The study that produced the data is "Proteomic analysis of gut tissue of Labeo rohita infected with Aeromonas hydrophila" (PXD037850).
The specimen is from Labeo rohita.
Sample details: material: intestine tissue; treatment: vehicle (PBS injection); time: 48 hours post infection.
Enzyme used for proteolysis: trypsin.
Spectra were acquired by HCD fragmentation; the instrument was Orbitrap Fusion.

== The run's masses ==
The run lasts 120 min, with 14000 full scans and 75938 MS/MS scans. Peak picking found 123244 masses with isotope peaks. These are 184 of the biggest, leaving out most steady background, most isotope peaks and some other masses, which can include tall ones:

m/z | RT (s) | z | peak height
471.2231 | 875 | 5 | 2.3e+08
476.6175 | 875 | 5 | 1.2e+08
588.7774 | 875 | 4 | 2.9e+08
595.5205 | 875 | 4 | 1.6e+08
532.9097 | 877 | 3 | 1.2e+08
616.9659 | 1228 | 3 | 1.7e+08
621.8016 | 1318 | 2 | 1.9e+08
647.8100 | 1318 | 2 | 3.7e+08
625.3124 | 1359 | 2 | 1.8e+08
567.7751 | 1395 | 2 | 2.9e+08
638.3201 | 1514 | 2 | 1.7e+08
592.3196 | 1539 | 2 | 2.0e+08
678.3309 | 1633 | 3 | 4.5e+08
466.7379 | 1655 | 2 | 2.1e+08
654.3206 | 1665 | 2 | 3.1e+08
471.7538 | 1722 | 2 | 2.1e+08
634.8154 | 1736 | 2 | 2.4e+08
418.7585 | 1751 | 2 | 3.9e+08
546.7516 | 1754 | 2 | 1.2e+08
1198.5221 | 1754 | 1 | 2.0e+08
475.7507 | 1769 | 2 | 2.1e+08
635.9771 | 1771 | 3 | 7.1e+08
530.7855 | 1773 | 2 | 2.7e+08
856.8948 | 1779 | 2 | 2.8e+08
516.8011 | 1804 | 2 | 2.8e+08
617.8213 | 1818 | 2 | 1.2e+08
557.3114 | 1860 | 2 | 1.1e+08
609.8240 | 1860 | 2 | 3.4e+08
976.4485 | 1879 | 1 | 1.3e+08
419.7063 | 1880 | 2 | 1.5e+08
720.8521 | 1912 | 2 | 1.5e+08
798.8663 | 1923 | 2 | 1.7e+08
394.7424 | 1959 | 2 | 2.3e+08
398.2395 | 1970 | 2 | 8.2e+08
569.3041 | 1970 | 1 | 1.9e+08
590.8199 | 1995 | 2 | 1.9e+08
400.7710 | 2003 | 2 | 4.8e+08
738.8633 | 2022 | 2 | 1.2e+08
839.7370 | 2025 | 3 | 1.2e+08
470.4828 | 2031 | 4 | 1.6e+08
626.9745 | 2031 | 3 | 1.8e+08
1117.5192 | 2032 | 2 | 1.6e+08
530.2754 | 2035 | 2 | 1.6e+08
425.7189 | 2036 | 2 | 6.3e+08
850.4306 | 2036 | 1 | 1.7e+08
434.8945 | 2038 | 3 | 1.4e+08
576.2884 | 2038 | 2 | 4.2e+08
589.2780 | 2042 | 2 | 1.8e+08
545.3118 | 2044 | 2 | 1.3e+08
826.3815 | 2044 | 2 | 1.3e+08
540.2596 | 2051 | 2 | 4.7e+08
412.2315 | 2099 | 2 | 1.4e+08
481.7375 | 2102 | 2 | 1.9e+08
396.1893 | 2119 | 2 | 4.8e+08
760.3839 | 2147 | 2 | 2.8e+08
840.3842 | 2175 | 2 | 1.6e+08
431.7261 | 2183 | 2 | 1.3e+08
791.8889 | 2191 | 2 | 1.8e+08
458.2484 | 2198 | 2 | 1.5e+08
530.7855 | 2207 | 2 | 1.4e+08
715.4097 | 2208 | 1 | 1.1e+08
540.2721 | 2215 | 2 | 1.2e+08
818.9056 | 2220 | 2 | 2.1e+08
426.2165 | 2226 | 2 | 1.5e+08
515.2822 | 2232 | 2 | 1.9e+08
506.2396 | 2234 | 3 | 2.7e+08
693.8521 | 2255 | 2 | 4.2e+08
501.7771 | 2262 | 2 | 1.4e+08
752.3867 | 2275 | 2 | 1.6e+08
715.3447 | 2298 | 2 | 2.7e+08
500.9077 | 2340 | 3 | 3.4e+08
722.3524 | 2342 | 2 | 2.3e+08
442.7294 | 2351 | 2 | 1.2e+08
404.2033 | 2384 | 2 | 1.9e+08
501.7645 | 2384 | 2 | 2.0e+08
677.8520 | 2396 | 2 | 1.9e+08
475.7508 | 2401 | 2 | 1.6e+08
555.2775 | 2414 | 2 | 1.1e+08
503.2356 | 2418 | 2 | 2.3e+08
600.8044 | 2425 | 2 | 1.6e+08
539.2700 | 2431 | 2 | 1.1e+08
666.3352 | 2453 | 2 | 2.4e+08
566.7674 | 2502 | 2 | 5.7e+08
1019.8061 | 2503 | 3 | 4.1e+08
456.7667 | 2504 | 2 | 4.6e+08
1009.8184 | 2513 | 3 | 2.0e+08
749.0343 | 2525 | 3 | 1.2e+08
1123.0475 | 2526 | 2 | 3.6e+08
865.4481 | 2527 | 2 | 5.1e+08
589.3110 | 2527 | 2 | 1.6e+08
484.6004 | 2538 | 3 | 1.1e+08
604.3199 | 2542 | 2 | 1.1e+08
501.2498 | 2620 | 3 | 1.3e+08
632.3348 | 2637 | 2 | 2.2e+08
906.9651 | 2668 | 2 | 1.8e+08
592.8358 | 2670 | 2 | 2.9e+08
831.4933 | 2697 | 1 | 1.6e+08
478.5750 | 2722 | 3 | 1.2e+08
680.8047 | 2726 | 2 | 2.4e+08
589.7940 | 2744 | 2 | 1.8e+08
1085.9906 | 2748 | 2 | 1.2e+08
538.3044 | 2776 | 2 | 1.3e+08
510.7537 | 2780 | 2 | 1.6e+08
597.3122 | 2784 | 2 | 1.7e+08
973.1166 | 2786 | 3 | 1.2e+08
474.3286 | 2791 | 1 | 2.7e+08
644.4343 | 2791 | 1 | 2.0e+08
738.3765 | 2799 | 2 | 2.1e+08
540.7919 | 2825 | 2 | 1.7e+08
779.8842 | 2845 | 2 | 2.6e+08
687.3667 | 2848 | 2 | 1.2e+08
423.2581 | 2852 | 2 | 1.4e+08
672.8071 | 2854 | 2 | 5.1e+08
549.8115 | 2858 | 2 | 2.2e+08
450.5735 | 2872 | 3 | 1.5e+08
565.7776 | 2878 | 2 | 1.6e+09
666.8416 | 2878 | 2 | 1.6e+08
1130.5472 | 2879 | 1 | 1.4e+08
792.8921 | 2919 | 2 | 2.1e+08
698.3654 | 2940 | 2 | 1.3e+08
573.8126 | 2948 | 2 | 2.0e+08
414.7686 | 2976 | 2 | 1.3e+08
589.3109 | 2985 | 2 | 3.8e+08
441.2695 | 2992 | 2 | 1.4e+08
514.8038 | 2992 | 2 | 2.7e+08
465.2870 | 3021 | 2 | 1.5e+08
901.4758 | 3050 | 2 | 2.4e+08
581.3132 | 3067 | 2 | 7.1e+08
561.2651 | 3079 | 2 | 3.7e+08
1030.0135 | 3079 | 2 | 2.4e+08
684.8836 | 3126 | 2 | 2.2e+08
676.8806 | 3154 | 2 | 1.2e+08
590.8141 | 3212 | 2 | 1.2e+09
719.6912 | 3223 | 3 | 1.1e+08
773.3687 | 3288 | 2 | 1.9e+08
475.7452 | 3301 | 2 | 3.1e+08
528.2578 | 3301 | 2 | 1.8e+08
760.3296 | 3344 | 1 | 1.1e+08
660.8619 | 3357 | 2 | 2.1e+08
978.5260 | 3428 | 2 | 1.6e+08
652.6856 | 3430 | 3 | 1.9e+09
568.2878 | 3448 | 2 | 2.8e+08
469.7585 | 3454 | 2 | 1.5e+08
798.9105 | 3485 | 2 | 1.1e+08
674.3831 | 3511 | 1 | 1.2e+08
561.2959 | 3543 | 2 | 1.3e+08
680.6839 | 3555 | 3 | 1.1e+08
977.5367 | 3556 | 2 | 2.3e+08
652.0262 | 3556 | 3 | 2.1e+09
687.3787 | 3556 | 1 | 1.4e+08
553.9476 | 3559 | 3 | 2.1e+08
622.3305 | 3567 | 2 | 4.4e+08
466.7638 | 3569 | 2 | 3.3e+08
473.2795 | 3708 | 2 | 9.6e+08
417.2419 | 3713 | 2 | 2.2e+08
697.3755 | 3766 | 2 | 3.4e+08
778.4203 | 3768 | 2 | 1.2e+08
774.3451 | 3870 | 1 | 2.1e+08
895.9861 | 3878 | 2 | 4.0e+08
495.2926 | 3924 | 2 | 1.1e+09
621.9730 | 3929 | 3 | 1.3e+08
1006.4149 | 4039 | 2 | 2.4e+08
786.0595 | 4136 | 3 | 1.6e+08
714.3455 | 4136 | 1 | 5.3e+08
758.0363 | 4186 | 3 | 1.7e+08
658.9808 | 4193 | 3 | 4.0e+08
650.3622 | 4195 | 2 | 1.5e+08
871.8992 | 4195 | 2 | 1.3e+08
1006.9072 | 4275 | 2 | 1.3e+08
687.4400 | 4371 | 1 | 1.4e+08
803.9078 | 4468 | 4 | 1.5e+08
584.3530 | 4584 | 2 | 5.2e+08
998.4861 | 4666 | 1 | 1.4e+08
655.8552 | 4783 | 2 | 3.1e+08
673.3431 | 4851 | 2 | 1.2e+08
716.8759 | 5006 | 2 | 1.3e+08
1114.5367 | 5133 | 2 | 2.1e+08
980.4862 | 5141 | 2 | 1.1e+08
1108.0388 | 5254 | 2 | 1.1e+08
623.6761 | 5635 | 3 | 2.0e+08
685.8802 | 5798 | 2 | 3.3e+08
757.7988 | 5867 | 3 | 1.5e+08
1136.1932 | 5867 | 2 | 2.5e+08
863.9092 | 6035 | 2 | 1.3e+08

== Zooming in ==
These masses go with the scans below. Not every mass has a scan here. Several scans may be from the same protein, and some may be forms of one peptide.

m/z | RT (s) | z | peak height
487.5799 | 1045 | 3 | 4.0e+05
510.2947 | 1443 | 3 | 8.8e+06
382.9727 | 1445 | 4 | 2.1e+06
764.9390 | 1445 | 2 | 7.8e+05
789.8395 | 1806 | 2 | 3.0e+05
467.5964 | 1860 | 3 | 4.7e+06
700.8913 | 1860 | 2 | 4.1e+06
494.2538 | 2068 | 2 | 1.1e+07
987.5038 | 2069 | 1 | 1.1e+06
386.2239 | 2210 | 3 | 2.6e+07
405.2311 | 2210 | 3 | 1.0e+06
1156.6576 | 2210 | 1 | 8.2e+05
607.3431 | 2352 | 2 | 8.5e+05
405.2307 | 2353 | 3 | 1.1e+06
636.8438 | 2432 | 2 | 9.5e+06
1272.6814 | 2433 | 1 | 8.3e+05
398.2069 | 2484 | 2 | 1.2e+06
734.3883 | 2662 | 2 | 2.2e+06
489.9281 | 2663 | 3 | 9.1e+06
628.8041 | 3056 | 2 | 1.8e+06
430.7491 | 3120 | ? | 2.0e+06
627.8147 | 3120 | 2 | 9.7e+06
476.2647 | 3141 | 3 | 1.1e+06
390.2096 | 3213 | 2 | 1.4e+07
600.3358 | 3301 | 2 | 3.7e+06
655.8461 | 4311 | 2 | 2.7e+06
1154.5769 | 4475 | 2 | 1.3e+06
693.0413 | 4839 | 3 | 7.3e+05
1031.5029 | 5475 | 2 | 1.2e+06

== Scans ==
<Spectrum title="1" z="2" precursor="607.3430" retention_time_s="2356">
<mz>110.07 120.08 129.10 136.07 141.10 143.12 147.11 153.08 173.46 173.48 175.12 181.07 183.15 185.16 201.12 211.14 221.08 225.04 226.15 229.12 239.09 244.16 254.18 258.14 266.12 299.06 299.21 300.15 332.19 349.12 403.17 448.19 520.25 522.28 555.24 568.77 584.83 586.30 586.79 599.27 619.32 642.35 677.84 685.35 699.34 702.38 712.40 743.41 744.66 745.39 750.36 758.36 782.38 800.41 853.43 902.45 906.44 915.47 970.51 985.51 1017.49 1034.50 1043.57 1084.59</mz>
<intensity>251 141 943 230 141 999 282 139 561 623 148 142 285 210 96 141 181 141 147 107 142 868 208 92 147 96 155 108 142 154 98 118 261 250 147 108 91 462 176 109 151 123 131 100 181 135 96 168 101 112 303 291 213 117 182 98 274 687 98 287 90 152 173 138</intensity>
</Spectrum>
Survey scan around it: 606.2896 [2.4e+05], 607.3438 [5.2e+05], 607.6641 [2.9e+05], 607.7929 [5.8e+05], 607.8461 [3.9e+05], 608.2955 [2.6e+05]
Peptide call: [+57.0215]-LKGDVDVSVPK
Est. probability: 0.75
Alternative assignments: nothing close
Marked peaks: y1-H2O = 129.10, a1 = 143.12, y1 = 147.11, y2-H2O = 226.15, y2 = 244.16, b2 = 299.21, y10²⁺ = 522.28, b6 = 685.35, b8-H2O = 853.43, y9 = 915.47, b9 = 970.51, y10 = 1043.57

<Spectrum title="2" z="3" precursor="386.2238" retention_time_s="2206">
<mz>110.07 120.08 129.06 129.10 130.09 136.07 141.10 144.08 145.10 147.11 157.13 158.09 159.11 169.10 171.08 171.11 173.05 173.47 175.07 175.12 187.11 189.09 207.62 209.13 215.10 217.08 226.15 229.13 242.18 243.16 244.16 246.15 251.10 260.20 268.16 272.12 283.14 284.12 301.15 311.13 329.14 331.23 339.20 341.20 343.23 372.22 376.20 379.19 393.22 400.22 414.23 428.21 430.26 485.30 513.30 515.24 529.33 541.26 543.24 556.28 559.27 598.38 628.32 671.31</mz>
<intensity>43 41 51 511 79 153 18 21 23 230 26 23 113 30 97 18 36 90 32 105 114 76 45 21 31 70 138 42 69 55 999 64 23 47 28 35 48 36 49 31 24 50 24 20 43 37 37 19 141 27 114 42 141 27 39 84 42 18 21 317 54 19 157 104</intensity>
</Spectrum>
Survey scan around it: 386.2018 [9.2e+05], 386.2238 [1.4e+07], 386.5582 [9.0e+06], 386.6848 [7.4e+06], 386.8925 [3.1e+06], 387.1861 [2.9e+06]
Peptide call: LKGDVDVSVPK
Est. probability: 0.99
Alternative assignments: nothing close
Marked peaks: y1-H2O = 129.10, y1-NH3 = 130.09, b3-H2O²⁺ = 141.10, y1 = 147.11, b4²⁺ = 207.62, y2-H2O = 226.15, b2 = 242.18, y2 = 244.16, int(GDV) = 272.12, int(KGD) = 301.15, y3 = 343.23, int(KGDV) = 400.22, b4 = 414.23, y4 = 430.26, a5 = 485.30, b5 = 513.30, y5 = 529.33, b6 = 628.32

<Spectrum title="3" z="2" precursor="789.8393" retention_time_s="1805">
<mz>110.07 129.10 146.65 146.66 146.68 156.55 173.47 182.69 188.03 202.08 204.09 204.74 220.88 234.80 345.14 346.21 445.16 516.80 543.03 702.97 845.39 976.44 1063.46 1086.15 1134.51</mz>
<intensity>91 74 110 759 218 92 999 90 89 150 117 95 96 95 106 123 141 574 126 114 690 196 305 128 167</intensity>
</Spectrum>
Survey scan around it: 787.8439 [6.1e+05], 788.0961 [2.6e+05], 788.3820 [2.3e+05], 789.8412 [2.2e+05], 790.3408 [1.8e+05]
Peptide call: NSDQASMPDDTAAQK
Est. probability: 0.90
Alternative assignments: nothing close
Marked peaks: y1-H2O = 129.10, b2 = 202.08, y3 = 346.21, b4 = 445.16, y8 = 845.39, y9 = 976.44, y10 = 1063.46, y11 = 1134.51

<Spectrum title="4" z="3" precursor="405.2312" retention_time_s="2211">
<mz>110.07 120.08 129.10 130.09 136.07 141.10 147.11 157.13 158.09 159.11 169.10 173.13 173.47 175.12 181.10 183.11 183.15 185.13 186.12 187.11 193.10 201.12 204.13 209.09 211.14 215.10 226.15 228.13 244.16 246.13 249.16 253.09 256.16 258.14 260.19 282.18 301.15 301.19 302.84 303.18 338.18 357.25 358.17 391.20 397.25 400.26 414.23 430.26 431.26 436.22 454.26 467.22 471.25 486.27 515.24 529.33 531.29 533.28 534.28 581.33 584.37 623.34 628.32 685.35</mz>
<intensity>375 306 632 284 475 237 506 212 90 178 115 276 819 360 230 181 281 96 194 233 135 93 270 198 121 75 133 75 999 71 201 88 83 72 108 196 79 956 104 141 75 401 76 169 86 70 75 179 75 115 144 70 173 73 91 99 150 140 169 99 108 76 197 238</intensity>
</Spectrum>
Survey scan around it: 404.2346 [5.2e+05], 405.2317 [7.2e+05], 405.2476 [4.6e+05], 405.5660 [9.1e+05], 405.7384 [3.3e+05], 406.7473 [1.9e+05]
Compared with scan 2, this peptide measures about 57.02 Da heavier. Recurring here: that scan's y1, y2, y4 and y5. Shifted by that mass: that scan's b4 to 471.25, b6 to 685.35.
Peptide call: [+57.0215]-LKGDVDVSVPK
Est. probability: 0.65
Alternative assignments: nothing close
Marked peaks: y1-H2O = 129.10, y1-NH3 = 130.09, b2-H2O²⁺ = 141.10, y1 = 147.11, y2-H2O = 226.15, y2 = 244.16, y5-H2O²⁺ = 256.16, b2-NH3 = 282.18, int(KGD) = 301.15, y4 = 430.26, b4 = 471.25, y5 = 529.33, b10²⁺ = 534.28, b6 = 685.35

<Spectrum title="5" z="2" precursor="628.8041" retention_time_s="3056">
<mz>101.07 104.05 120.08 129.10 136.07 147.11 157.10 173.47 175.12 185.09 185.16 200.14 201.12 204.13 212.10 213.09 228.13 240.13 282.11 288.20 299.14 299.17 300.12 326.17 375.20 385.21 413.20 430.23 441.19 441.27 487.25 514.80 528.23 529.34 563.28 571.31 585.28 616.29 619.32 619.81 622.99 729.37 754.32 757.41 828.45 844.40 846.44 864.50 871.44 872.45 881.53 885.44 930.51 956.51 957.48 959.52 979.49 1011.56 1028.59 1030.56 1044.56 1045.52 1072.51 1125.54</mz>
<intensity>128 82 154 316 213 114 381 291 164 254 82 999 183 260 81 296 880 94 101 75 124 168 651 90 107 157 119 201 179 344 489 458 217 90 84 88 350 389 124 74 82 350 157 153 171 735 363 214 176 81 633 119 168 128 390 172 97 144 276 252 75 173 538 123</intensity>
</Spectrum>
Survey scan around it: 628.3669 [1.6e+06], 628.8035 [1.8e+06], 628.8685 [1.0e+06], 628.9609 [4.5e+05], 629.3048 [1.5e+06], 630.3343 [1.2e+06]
Peptide call: SPDLDIEGPEGK
Est. probability: 0.99
Alternative assignments: nothing close
Marked peaks: y1-H2O = 129.10, y1 = 147.11, a2 = 157.10, b2 = 185.09, y2 = 204.13, b3-H2O = 282.11, b3 = 300.12, int(PDL) = 326.17, a4 = 385.21, b4 = 413.20, y4 = 430.23, int(PDLD) = 441.19, y5 = 487.25, b5 = 528.23, y11²⁺ = 585.28, y6 = 616.29, y7 = 729.37, y8 = 844.40, y9 = 957.48, y10 = 1072.51

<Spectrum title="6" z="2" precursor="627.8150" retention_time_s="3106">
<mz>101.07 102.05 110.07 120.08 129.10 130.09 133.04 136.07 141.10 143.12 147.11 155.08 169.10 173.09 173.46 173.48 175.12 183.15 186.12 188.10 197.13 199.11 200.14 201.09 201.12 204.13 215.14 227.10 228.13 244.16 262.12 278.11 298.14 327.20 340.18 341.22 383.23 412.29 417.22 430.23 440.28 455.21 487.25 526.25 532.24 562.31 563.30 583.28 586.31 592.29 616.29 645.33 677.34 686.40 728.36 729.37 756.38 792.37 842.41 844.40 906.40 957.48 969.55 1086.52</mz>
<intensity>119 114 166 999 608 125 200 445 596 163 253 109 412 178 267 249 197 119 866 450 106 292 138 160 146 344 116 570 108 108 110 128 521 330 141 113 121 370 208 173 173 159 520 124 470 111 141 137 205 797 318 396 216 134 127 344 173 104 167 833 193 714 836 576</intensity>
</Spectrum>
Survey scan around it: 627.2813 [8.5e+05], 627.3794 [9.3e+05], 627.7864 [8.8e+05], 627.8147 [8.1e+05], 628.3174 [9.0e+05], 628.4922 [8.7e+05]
Peptide call: APEIDIEGPEGK
Est. probability: 0.99
Alternative assignments: nothing close
Marked peaks: immonium E = 102.05, y1-H2O = 129.10, y1-NH3 = 130.09, a2 = 141.10, y1 = 147.11, b2 = 169.10, y2-H2O = 186.12, y2 = 204.13, b3 = 298.14, int(PEI) = 340.18, y4 = 430.23, int(PEID) = 455.21, y5 = 487.25, b5 = 526.25, y11-H2O²⁺ = 583.28, y11²⁺ = 592.29, y6 = 616.29, y7 = 729.37, y8 = 844.40, y9 = 957.48, y10 = 1086.52

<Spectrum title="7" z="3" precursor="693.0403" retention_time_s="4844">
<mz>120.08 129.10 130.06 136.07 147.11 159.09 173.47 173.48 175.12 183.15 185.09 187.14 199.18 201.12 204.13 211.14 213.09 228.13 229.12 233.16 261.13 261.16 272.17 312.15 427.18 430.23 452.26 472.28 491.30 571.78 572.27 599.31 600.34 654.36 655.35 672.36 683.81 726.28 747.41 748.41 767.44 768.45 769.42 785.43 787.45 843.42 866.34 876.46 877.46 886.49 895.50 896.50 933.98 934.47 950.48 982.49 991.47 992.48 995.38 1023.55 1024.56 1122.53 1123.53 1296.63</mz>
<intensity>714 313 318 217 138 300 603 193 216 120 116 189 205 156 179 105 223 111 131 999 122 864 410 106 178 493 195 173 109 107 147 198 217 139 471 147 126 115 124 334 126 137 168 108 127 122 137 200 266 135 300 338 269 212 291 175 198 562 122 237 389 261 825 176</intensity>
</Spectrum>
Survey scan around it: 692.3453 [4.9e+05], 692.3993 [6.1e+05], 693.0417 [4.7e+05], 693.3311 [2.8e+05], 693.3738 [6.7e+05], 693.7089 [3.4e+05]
Peptide call: IPDVDIKGPELDIELPEGK
Est. probability: 0.90
Alternative assignments: nothing close
Marked peaks: y1-H2O = 129.10, y1 = 147.11, a2 = 183.15, y2 = 204.13, b2 = 211.14, y4 = 430.23, y18³⁺ = 655.35, y6 = 672.36, y14²⁺ = 769.42, y7 = 785.43, y16²⁺ = 876.46, y17²⁺ = 933.98, y18²⁺ = 982.49

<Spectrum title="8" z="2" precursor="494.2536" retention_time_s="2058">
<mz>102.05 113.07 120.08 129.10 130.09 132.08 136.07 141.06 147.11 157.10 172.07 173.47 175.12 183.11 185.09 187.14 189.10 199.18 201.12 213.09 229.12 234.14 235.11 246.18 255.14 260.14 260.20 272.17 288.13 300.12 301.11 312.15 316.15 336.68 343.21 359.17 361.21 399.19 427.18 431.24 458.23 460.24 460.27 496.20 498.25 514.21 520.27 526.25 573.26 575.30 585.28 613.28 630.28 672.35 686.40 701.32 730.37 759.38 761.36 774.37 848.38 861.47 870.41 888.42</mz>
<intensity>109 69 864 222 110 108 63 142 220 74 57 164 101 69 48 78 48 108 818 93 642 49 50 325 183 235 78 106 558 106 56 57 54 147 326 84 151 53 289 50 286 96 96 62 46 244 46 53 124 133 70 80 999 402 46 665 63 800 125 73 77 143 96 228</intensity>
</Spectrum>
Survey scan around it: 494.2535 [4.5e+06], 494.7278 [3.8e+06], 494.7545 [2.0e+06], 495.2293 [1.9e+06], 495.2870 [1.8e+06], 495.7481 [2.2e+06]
Peptide call: VESPDVDVK
Est. probability: 0.99
Alternative assignments: nothing close
Marked peaks: immonium E = 102.05, y1-H2O = 129.10, y1-NH3 = 130.09, y1 = 147.11, a2 = 201.12, b2 = 229.12, y2 = 246.18, int(SPD) = 300.12, int(PDV) = 312.15, b3 = 316.15, y6²⁺ = 336.68, y3 = 361.21, int(SPDV) = 399.19, int(PDVD) = 427.18, y4 = 460.27, int(PDVDV) = 526.25, y5 = 575.30, y6 = 672.35, y7 = 759.38, y8-H2O = 870.41, y8 = 888.42

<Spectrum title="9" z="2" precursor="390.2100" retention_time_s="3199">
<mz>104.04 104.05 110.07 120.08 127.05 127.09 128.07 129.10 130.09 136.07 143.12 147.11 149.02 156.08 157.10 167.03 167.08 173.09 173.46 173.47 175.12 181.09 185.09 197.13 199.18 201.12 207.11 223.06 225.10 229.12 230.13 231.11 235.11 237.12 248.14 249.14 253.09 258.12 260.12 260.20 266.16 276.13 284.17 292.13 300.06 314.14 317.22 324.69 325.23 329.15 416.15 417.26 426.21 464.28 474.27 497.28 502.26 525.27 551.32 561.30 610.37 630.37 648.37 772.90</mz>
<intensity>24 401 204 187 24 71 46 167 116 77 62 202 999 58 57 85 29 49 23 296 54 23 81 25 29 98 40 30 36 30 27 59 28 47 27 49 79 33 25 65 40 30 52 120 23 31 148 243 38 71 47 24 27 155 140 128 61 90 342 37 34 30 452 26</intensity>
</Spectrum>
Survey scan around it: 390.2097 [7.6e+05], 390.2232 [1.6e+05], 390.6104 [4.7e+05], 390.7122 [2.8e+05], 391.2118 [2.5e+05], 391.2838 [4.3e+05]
Peptide call: MPSFGLK
Est. probability: 0.50
Alternative assignments: MPSFGIK (prob. 0.50)
The I/L forms fit the peaks equally well.
Marked peaks for the first candidate: immonium M = 104.05, immonium F = 120.08, y1-H2O = 129.10, y1-NH3 = 130.09, y1 = 147.11, y2 = 260.20, int(SFG) = 292.13, y3 = 317.22, y6²⁺ = 324.69, y4 = 464.28, int(PSFGL) = 502.26, y5 = 551.32, y6 = 648.37

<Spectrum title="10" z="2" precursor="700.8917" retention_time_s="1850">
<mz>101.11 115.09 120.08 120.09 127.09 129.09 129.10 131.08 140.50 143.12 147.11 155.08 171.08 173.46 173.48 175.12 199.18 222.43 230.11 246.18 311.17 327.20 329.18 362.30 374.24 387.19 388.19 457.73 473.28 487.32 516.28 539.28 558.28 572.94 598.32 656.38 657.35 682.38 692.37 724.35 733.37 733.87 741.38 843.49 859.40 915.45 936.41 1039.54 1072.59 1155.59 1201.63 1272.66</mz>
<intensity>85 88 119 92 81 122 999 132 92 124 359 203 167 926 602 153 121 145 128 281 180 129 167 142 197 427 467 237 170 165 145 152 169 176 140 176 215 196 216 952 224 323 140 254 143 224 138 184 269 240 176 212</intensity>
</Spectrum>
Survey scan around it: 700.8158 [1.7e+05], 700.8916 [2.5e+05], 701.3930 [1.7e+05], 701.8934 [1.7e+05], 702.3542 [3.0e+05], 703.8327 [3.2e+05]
Peptide call: KAESQLQELQVK
Est. probability: 0.99
Alternative assignments: nothing close
Marked peaks: a1 = 101.11, y1-H2O = 129.10, y1 = 147.11, y2 = 246.18, b3-H2O = 311.17, b3 = 329.18, y3 = 374.24, b8²⁺ = 457.73, y4 = 487.32, b6 = 657.35, precursor-NH3²⁺ = 692.37, y9 = 1072.59, b10 = 1155.59, y10 = 1201.63, y11 = 1272.66

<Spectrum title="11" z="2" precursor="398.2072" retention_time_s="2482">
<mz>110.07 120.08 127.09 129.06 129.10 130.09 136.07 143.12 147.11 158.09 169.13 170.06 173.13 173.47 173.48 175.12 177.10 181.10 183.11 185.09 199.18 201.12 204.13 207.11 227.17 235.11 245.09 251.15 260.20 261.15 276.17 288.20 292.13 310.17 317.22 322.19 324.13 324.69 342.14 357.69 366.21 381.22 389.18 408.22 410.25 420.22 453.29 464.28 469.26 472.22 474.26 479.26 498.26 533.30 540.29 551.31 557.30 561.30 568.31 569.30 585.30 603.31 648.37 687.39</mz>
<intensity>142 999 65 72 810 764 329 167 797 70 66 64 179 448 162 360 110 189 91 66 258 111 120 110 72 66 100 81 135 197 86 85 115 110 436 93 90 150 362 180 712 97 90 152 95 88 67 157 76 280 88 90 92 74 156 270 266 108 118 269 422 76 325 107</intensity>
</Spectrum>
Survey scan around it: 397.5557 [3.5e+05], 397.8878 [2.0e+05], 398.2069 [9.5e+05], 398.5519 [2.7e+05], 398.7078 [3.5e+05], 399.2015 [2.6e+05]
Peptide call: M[+15.9949]PSFGLK
Est. probability: 0.50
Alternative assignments: M[+15.9949]PSFGIK (prob. 0.50)
The I/L forms fit the peaks equally well.
Marked peaks for the first candidate: immonium F = 120.08, y1-H2O = 129.10, y1-NH3 = 130.09, y1 = 147.11, b2-CH4SO = 181.10, b2 = 245.09, y2 = 260.20, int(SFG) = 292.13, y3 = 317.22, y6²⁺ = 324.69, precursor-CH4SO²⁺ = 366.21, int(PSFG) = 389.18, y4 = 464.28, b5-CH4SO = 472.22, y5-H2O = 533.30, y5 = 551.31, b6-CH4SO = 585.30, y6 = 648.37

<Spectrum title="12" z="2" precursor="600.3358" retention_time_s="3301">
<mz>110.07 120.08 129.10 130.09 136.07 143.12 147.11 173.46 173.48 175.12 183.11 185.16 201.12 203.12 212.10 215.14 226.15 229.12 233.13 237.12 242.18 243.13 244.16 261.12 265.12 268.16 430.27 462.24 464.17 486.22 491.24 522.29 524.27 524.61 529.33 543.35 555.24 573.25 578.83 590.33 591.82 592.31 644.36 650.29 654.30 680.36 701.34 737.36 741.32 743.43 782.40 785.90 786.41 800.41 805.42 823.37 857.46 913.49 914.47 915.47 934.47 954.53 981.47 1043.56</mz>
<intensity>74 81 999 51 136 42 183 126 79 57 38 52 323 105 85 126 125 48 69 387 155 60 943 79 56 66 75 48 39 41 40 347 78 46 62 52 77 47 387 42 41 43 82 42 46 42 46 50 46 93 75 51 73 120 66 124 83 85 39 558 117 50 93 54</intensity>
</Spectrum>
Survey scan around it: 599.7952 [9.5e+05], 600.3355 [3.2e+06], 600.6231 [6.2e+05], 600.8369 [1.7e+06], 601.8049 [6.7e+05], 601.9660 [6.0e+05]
Compared with scan 2, the neutral mass is about 43.01 Da heavier. Recurring here: scan 2's y1, y2 and y5.
Peptide call: [+43.0058]-LKGDVDVSVPK
Est. probability: 0.90
Alternative assignments: nothing close
Marked peaks: a1 = 129.10, y1-NH3 = 130.09, y1 = 147.11, y2-H2O = 226.15, y2 = 244.16, b2-NH3 = 268.16, y10²⁺ = 522.29, y5 = 529.33, precursor-NH3²⁺ = 591.82, y6 = 644.36, y7 = 743.43, y9 = 915.47, y10 = 1043.56

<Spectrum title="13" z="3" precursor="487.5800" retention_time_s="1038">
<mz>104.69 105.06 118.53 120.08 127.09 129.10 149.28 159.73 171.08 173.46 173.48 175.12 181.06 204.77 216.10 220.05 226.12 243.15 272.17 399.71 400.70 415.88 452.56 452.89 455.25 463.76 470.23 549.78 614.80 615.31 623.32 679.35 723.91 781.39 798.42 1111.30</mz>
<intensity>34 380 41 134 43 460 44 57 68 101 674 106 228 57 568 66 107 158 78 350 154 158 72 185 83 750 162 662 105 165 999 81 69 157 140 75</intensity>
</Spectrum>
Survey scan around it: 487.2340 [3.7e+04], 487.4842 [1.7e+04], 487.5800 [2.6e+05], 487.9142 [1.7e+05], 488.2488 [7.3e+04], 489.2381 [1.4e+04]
Peptide call: SQFGDKPSEGRPR
Est. probability: 0.99
Alternative assignments: nothing close
Marked peaks: immonium F = 120.08, y1 = 175.12, b2 = 216.10, y4²⁺ = 243.15, y2 = 272.17, y7²⁺ = 399.71, y11³⁺ = 415.88, y8-NH3²⁺ = 455.25, y8²⁺ = 463.76, y10²⁺ = 549.78, y11-NH3²⁺ = 614.80, y11²⁺ = 623.32, y7-NH3 = 781.39, y7 = 798.42

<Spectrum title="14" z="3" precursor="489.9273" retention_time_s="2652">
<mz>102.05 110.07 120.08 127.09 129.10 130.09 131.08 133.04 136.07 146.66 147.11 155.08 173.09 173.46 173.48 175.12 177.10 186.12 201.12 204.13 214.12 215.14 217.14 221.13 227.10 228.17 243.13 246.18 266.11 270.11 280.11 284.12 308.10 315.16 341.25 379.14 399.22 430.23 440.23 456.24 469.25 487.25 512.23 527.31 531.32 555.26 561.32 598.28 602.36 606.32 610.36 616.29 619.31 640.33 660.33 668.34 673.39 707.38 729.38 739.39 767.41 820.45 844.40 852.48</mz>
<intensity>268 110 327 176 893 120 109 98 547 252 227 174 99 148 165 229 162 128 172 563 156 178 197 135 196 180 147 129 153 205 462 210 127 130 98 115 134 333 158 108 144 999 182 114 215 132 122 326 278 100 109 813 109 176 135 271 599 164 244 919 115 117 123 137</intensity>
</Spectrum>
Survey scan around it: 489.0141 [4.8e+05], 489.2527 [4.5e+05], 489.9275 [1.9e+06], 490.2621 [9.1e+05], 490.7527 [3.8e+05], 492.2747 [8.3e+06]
Peptide call: VKIEGPDIEGPEGK
Est. probability: 0.99
Alternative assignments: nothing close
Marked peaks: immonium E = 102.05, y1-H2O = 129.10, y1-NH3 = 130.09, y1 = 147.11, y2-H2O = 186.12, y2 = 204.13, b2 = 228.17, int(EGP-H2O) = 266.11, int(GPD) = 270.11, int(EGP) = 284.12, y3-H2O = 315.16, b3 = 341.25, y4 = 430.23, y5 = 487.25, int(PDIEG) = 512.23, b5 = 527.31, y11-H2O²⁺ = 555.26, y6-H2O = 598.28, y6 = 616.29, y7 = 729.38, b7 = 739.39, y8 = 844.40, b8 = 852.48

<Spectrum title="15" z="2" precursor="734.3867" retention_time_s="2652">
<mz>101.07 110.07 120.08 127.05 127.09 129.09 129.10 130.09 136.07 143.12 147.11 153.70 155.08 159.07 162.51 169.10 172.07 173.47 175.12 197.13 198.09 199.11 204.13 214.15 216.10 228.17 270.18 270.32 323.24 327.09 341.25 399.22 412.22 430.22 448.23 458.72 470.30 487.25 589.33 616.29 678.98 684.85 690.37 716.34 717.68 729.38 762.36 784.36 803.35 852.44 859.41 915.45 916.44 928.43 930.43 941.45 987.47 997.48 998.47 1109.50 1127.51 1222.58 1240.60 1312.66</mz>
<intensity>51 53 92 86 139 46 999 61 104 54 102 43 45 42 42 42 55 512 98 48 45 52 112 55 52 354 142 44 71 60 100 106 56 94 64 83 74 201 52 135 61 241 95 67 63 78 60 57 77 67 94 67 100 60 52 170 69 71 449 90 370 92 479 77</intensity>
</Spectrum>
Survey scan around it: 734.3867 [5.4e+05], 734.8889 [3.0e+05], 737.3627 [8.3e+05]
Same neutral mass as scan 14, at another charge and at about the same time. Shared peaks include that scan's b2, b3, y1, y2, y4, y5, y6 and y7.
Peptide call: VKIEGPDIEGPEGK
Est. probability: 0.99
Alternative assignments: nothing close
Marked peaks: int(GP-CO) = 127.09, y1-H2O = 129.10, y1-NH3 = 130.09, y1 = 147.11, int(GP) = 155.08, y2 = 204.13, b2 = 228.17, b3-H2O = 323.24, b3 = 341.25, y4-H2O = 412.22, y4 = 430.22, b4 = 470.30, y5 = 487.25, y6 = 616.29, y13²⁺ = 684.85, y7 = 729.38, y9 = 941.45, y10 = 998.47, y11-H2O = 1109.50, y11 = 1127.51, y12-H2O = 1222.58, y12 = 1240.60

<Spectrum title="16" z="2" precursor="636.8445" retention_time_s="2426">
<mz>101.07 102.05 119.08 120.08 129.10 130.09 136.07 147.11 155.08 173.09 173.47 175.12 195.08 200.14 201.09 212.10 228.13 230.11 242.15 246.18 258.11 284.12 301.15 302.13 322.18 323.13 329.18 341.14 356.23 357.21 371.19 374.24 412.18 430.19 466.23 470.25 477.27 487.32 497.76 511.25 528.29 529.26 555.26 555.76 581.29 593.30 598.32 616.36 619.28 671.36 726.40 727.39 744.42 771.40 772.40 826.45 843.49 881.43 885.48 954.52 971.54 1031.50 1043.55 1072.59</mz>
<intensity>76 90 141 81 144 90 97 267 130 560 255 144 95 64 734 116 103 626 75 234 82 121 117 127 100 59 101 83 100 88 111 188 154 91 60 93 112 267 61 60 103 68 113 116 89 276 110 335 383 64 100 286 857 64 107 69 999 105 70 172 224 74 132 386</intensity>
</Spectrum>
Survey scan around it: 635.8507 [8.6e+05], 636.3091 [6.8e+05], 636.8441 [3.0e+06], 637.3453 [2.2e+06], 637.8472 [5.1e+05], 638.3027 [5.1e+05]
Relative to scan 10, this peptide measures about 128.09 Da lighter. Recurring here: that scan's y1, y2, y3, y4 and y9. Shifted by that mass: scan 10's b3 to 201.09 (b2 here), b6 to 529.26 (b5 here).
Peptide call: AESQLQELQVK
Est. probability: 0.99
Alternative assignments: nothing close
Marked peaks: immonium Q = 101.07, immonium E = 102.05, y1-H2O = 129.10, y1-NH3 = 130.09, y1 = 147.11, a2 = 173.09, int(QV-CO) = 200.14, b2 = 201.09, int(QV) = 228.13, int(QE-CO) = 230.11, int(QL) = 242.15, y2 = 246.18, int(QE) = 258.11, int(SQL) = 329.18, y3-H2O = 356.23, y3-NH3 = 357.21, int(LQE) = 371.19, y3 = 374.24, int(ELQV) = 470.25, y4 = 487.32, b5-H2O = 511.25, y9-NH3²⁺ = 528.29, b5 = 529.26, y5 = 616.36, y6-H2O = 726.40, y6-NH3 = 727.39, y6 = 744.42, b8-H2O = 881.43, y9 = 1072.59

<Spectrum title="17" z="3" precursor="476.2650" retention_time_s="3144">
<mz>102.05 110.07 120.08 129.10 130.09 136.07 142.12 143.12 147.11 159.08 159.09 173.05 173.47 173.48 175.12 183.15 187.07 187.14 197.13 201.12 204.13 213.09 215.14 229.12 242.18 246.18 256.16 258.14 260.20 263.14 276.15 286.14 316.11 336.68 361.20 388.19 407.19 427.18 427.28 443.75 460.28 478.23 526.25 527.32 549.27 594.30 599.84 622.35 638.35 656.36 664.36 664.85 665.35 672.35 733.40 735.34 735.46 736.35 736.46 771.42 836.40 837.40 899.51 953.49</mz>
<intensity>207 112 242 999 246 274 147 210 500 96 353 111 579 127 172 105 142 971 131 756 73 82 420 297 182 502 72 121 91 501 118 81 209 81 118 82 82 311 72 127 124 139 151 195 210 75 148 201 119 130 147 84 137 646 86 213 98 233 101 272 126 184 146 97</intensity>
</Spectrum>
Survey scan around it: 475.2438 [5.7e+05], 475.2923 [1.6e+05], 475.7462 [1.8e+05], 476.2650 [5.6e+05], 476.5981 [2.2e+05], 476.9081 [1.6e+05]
Peptide call: VEGEIKVPDVDVK
Est. probability: 0.99
Alternative assignments: nothing close
Marked peaks: immonium E = 102.05, y1-H2O = 129.10, y1-NH3 = 130.09, y1 = 147.11, a2 = 201.12, b2 = 229.12, y2 = 246.18, a3 = 258.14, b3 = 286.14, int(EGE) = 316.11, y6²⁺ = 336.68, int(PDVD) = 427.18, y4 = 460.28, int(PDVDV) = 526.25, y11²⁺ = 599.84, b6-H2O = 638.35, b6 = 656.36, y12²⁺ = 664.36, y6 = 672.35, y7 = 771.42, y8 = 899.51

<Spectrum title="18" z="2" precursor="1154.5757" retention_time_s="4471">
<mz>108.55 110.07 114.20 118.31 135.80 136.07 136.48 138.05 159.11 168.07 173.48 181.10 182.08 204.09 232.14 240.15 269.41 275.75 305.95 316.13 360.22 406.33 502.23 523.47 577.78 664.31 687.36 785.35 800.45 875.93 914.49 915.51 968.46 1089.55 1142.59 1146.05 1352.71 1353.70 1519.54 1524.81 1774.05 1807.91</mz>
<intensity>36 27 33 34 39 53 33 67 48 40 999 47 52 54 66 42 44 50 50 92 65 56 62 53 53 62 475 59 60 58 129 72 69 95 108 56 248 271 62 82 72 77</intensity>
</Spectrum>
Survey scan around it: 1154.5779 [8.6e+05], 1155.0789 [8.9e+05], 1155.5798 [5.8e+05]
Peptide call: MPSVSGPEGPNIEVNLPETNVK
Est. probability: 0.90
Alternative assignments: nothing close
Marked peaks: b3 = 316.13, y3 = 360.22, b5 = 502.23, y6 = 687.36, b8 = 785.35, y7 = 800.45, y8 = 914.49, y10 = 1142.59, precursor-NH3²⁺ = 1146.05, y12-NH3 = 1352.71

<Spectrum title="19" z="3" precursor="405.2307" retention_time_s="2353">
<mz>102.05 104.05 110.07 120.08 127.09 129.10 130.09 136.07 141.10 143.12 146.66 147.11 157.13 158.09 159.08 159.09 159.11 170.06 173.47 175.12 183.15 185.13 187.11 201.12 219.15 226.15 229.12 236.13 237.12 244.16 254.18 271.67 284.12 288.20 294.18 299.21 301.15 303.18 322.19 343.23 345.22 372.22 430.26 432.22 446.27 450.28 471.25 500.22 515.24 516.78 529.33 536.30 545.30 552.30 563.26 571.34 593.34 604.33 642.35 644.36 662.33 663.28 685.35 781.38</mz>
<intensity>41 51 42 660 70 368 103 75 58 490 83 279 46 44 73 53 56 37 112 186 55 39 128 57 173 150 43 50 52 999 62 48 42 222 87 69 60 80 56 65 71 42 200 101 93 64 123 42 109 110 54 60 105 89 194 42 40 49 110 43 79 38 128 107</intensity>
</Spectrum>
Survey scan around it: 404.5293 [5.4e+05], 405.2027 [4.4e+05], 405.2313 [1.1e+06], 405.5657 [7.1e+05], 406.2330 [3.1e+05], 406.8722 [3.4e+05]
Compared with scan 2, the neutral mass is about 57.02 Da heavier. Shared peaks include that scan's y1, y2, y3, y4 and y5. Moved by the same mass, divided by the ion's charge: scan 2's b2 to 299.21, b4 to 471.25, b4²⁺ to 236.13, b6 to 685.35.
Peptide call: [+57.0215]-LKGDVDVSVPK
Est. probability: 0.65
Alternative assignments: nothing close
Marked peaks: y1-H2O = 129.10, y1-NH3 = 130.09, b2-H2O²⁺ = 141.10, a1 = 143.12, y1 = 147.11, y2-H2O = 226.15, b4²⁺ = 236.13, y2 = 244.16, b2 = 299.21, int(KGD) = 301.15, y3 = 343.23, y4 = 430.26, b4 = 471.25, y5 = 529.33, y6 = 644.36, b6 = 685.35

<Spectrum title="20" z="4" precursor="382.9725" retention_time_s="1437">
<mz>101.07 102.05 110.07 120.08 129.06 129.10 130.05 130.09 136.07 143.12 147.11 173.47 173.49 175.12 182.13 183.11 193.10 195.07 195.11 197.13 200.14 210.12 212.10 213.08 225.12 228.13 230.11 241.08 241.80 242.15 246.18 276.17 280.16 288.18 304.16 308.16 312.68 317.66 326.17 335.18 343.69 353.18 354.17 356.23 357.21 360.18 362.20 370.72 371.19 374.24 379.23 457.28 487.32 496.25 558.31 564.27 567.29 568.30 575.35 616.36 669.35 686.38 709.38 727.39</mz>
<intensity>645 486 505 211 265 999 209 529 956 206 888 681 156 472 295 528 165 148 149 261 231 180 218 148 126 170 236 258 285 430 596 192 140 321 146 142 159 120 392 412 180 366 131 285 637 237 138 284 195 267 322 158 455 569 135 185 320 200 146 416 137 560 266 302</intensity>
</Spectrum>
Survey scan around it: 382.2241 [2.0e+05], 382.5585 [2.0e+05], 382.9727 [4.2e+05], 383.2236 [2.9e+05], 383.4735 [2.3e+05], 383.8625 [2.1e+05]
Relative to scan 10, this peptide measures about 128.09 Da heavier. Shared peaks include scan 10's y1, y2, y3 and y4. Shifted by that mass: that scan's b3 to 457.28 (b4 here).
Peptide call: KKAESQLQELQVK
Est. probability: 0.99
Alternative assignments: nothing close
Marked peaks: immonium Q = 101.07, immonium E = 102.05, b2²⁺ = 129.10, y1-NH3 = 130.09, y1 = 147.11, y2 = 246.18, y3-H2O = 356.23, y3-NH3 = 357.21, y3 = 374.24, b4 = 457.28, y4 = 487.32, y5 = 616.36, y6-NH3 = 727.39

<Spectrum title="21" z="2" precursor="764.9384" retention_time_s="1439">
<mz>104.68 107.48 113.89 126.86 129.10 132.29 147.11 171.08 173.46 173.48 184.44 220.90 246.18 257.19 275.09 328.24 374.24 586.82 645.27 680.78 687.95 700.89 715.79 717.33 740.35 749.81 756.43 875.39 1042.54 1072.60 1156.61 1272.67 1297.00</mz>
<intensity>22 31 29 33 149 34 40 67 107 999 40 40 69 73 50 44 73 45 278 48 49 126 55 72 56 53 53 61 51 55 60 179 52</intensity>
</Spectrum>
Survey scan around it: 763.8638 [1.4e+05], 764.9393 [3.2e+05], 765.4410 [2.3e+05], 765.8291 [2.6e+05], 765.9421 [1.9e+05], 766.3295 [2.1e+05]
Same neutral mass as scan 20, in a different charge state and at about the same time. Recurring here: that scan's y1, y2 and y3.
Peptide call: KKAESQLQELQVK
Est. probability: 0.99
Alternative assignments: nothing close
Marked peaks: y1-H2O = 129.10, y1 = 147.11, y2 = 246.18, b2 = 257.19, b3 = 328.24, y3 = 374.24, y12²⁺ = 700.89, precursor-NH3²⁺ = 756.43, b9 = 1042.54, y11 = 1272.67

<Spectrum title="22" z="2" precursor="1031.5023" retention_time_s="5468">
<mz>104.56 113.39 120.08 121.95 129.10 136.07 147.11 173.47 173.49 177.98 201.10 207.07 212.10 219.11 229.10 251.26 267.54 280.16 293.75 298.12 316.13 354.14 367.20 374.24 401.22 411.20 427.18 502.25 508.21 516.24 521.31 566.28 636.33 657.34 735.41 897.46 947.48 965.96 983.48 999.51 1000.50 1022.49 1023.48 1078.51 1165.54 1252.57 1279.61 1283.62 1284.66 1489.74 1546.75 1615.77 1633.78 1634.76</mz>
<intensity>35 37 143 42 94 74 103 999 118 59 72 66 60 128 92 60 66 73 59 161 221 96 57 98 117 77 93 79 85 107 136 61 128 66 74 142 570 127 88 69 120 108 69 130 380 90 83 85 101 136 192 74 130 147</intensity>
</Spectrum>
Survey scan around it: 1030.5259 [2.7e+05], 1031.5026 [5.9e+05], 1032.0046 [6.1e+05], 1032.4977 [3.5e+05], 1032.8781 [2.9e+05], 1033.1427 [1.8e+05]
Peptide call: MPSISGPNISMPDVDFNLK
Est. probability: 0.99
Alternative assignments: nothing close
Marked peaks: immonium F = 120.08, y1-H2O = 129.10, y1 = 147.11, a2 = 201.10, int(PN) = 212.10, b2 = 229.10, b3-H2O = 298.12, b3 = 316.13, y3 = 374.24, b4-H2O = 411.20, int(PDVD) = 427.18, b5 = 516.24, y4 = 521.31, y5 = 636.33, y6 = 735.41, b9 = 897.46, y8 = 947.48, y18²⁺ = 965.96, precursor-H2O²⁺ = 1022.49, y9 = 1078.51, y10 = 1165.54, y13 = 1489.74, y14 = 1546.75, y15-H2O = 1615.77, y15 = 1633.78

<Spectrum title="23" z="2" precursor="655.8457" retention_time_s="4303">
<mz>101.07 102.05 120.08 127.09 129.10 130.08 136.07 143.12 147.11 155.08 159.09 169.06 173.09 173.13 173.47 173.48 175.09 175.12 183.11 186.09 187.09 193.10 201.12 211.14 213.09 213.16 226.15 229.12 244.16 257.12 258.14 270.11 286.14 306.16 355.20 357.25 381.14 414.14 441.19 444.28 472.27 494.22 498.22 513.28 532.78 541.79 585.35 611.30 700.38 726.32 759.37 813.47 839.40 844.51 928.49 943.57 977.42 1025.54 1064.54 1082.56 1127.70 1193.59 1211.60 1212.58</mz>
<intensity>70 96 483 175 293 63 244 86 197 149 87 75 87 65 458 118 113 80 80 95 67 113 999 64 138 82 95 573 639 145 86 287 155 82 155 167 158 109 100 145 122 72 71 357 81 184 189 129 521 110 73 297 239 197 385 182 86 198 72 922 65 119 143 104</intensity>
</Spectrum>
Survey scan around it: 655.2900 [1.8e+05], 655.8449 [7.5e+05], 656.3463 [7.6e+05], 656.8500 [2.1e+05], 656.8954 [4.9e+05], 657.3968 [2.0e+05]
Peptide call: VEGPDLDIDLPK
Est. probability: 0.99
Alternative assignments: nothing close
Marked peaks: immonium E = 102.05, int(GP-CO) = 127.09, y1-H2O = 129.10, y1-NH3 = 130.08, y1 = 147.11, int(GP) = 155.08, a2 = 201.12, int(LP) = 211.14, int(PD) = 213.09, y2-H2O = 226.15, b2 = 229.12, y2 = 244.16, a3 = 258.14, int(GPD) = 270.11, b3 = 286.14, y3 = 357.25, int(PDLD) = 441.19, y4 = 472.27, b5 = 498.22, y9²⁺ = 513.28, y10-H2O²⁺ = 532.78, y10²⁺ = 541.79, y5 = 585.35, b6 = 611.30, y6 = 700.38, b7 = 726.32, y7 = 813.47, b8 = 839.40, y8 = 928.49, y9 = 1025.54, y10 = 1082.56, y11-H2O = 1193.59, y11 = 1211.60

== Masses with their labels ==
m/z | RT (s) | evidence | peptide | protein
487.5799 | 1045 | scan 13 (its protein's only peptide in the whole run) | SQFGDKPSEGRPR | DNA-directed RNA polymerase II subunit E (A0ABQ8LKE8) (rests on one peptide)
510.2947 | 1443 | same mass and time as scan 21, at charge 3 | KKAESQLQELQVK | Myosin-9 (A0ABQ8ML25)
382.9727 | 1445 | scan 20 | KKAESQLQELQVK | Myosin-9 (A0ABQ8ML25)
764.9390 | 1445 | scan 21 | KKAESQLQELQVK | Myosin-9 (A0ABQ8ML25)
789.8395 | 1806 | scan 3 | NSDQASMPDDTAAQK | Myosin-9 (A0ABQ8ML25)
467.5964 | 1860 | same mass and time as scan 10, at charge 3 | KAESQLQELQVK | Myosin-9 (A0ABQ8ML25)
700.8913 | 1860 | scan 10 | KAESQLQELQVK | Myosin-9 (A0ABQ8ML25)
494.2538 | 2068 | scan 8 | VESPDVDVK | Neuroblast differentiation-associated AHNAK isoform X1 (A0A498NU79)
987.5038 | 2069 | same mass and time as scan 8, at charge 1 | VESPDVDVK | Neuroblast differentiation-associated AHNAK isoform X1 (A0A498NU79)
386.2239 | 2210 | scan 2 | LKGDVDVSVPK | Neuroblast differentiation-associated AHNAK isoform X1 (A0A498NU79)
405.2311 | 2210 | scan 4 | [+57.0215]-LKGDVDVSVPK (uncertain) | Neuroblast differentiation-associated AHNAK isoform X1 (A0A498NU79), if the peptide is right
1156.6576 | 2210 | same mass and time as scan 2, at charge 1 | LKGDVDVSVPK | Neuroblast differentiation-associated AHNAK isoform X1 (A0A498NU79)
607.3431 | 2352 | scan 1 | [+57.0215]-LKGDVDVSVPK (uncertain) | Neuroblast differentiation-associated AHNAK isoform X1 (A0A498NU79), if the peptide is right
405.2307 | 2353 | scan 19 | [+57.0215]-LKGDVDVSVPK (uncertain) | Neuroblast differentiation-associated AHNAK isoform X1 (A0A498NU79), if the peptide is right
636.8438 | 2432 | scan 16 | AESQLQELQVK | Myosin-9 (A0ABQ8ML25)
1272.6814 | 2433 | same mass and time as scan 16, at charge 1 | AESQLQELQVK | Myosin-9 (A0ABQ8ML25)
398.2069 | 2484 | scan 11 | M[+15.9949]PSFGLK (I or L uncertain) | Neuroblast differentiation-associated AHNAK isoform X1 (A0A498NU79)
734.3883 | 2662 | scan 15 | VKIEGPDIEGPEGK | Neuroblast differentiation-associated AHNAK isoform X1 (A0A498NU79)
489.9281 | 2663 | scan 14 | VKIEGPDIEGPEGK | Neuroblast differentiation-associated AHNAK isoform X1 (A0A498NU79)
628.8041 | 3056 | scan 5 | SPDLDIEGPEGK | Neuroblast differentiation-associated AHNAK isoform X1 (A0A498NU79)
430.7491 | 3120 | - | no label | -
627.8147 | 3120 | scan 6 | APEIDIEGPEGK | Neuroblast differentiation-associated AHNAK isoform X1 (A0A498NU79)
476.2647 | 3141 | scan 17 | VEGEIKVPDVDVK | Neuroblast differentiation-associated AHNAK isoform X1 (A0A498NU79)
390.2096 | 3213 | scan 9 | MPSFGLK (I or L uncertain) | Neuroblast differentiation-associated AHNAK isoform X1 (A0A498NU79)
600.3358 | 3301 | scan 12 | [+43.0058]-LKGDVDVSVPK | Neuroblast differentiation-associated AHNAK isoform X1 (A0A498NU79)
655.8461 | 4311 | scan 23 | VEGPDLDIDLPK | Neuroblast differentiation-associated AHNAK isoform X1 (A0A498NU79)
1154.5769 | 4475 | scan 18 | MPSVSGPEGPNIEVNLPETNVK | Neuroblast differentiation-associated AHNAK isoform X1 (A0A498NU79)
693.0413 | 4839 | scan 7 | IPDVDIKGPELDIELPEGK | Neuroblast differentiation-associated AHNAK isoform X1 (A0A498NU79)
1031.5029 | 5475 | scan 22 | MPSISGPNISMPDVDFNLK | Neuroblast differentiation-associated AHNAK isoform X1 (A0A498NU79)

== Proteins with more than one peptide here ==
- Scans 2, 5, 6, 7, 8, 9, 11, 12, 14, 15, 17, 18, 22 and 23: 11 peptides of Neuroblast differentiation-associated AHNAK isoform X1 (ROHU_014475, A0A498NU79). These scans cover residues 6-12, 16-24, 41-52, 102-115, 123-141, 145-168, 420-438, 446-467, 664-675 and 689-700 of its 3796 residues. Scans 1, 4 and 19 may belong here too.
- Scans 3, 10, 16, 20 and 21: 4 peptides of Myosin-9 (H4Q32_011762, A0ABQ8ML25). These scans cover residues 329-343 and 1217-1229 of its 1926 residues.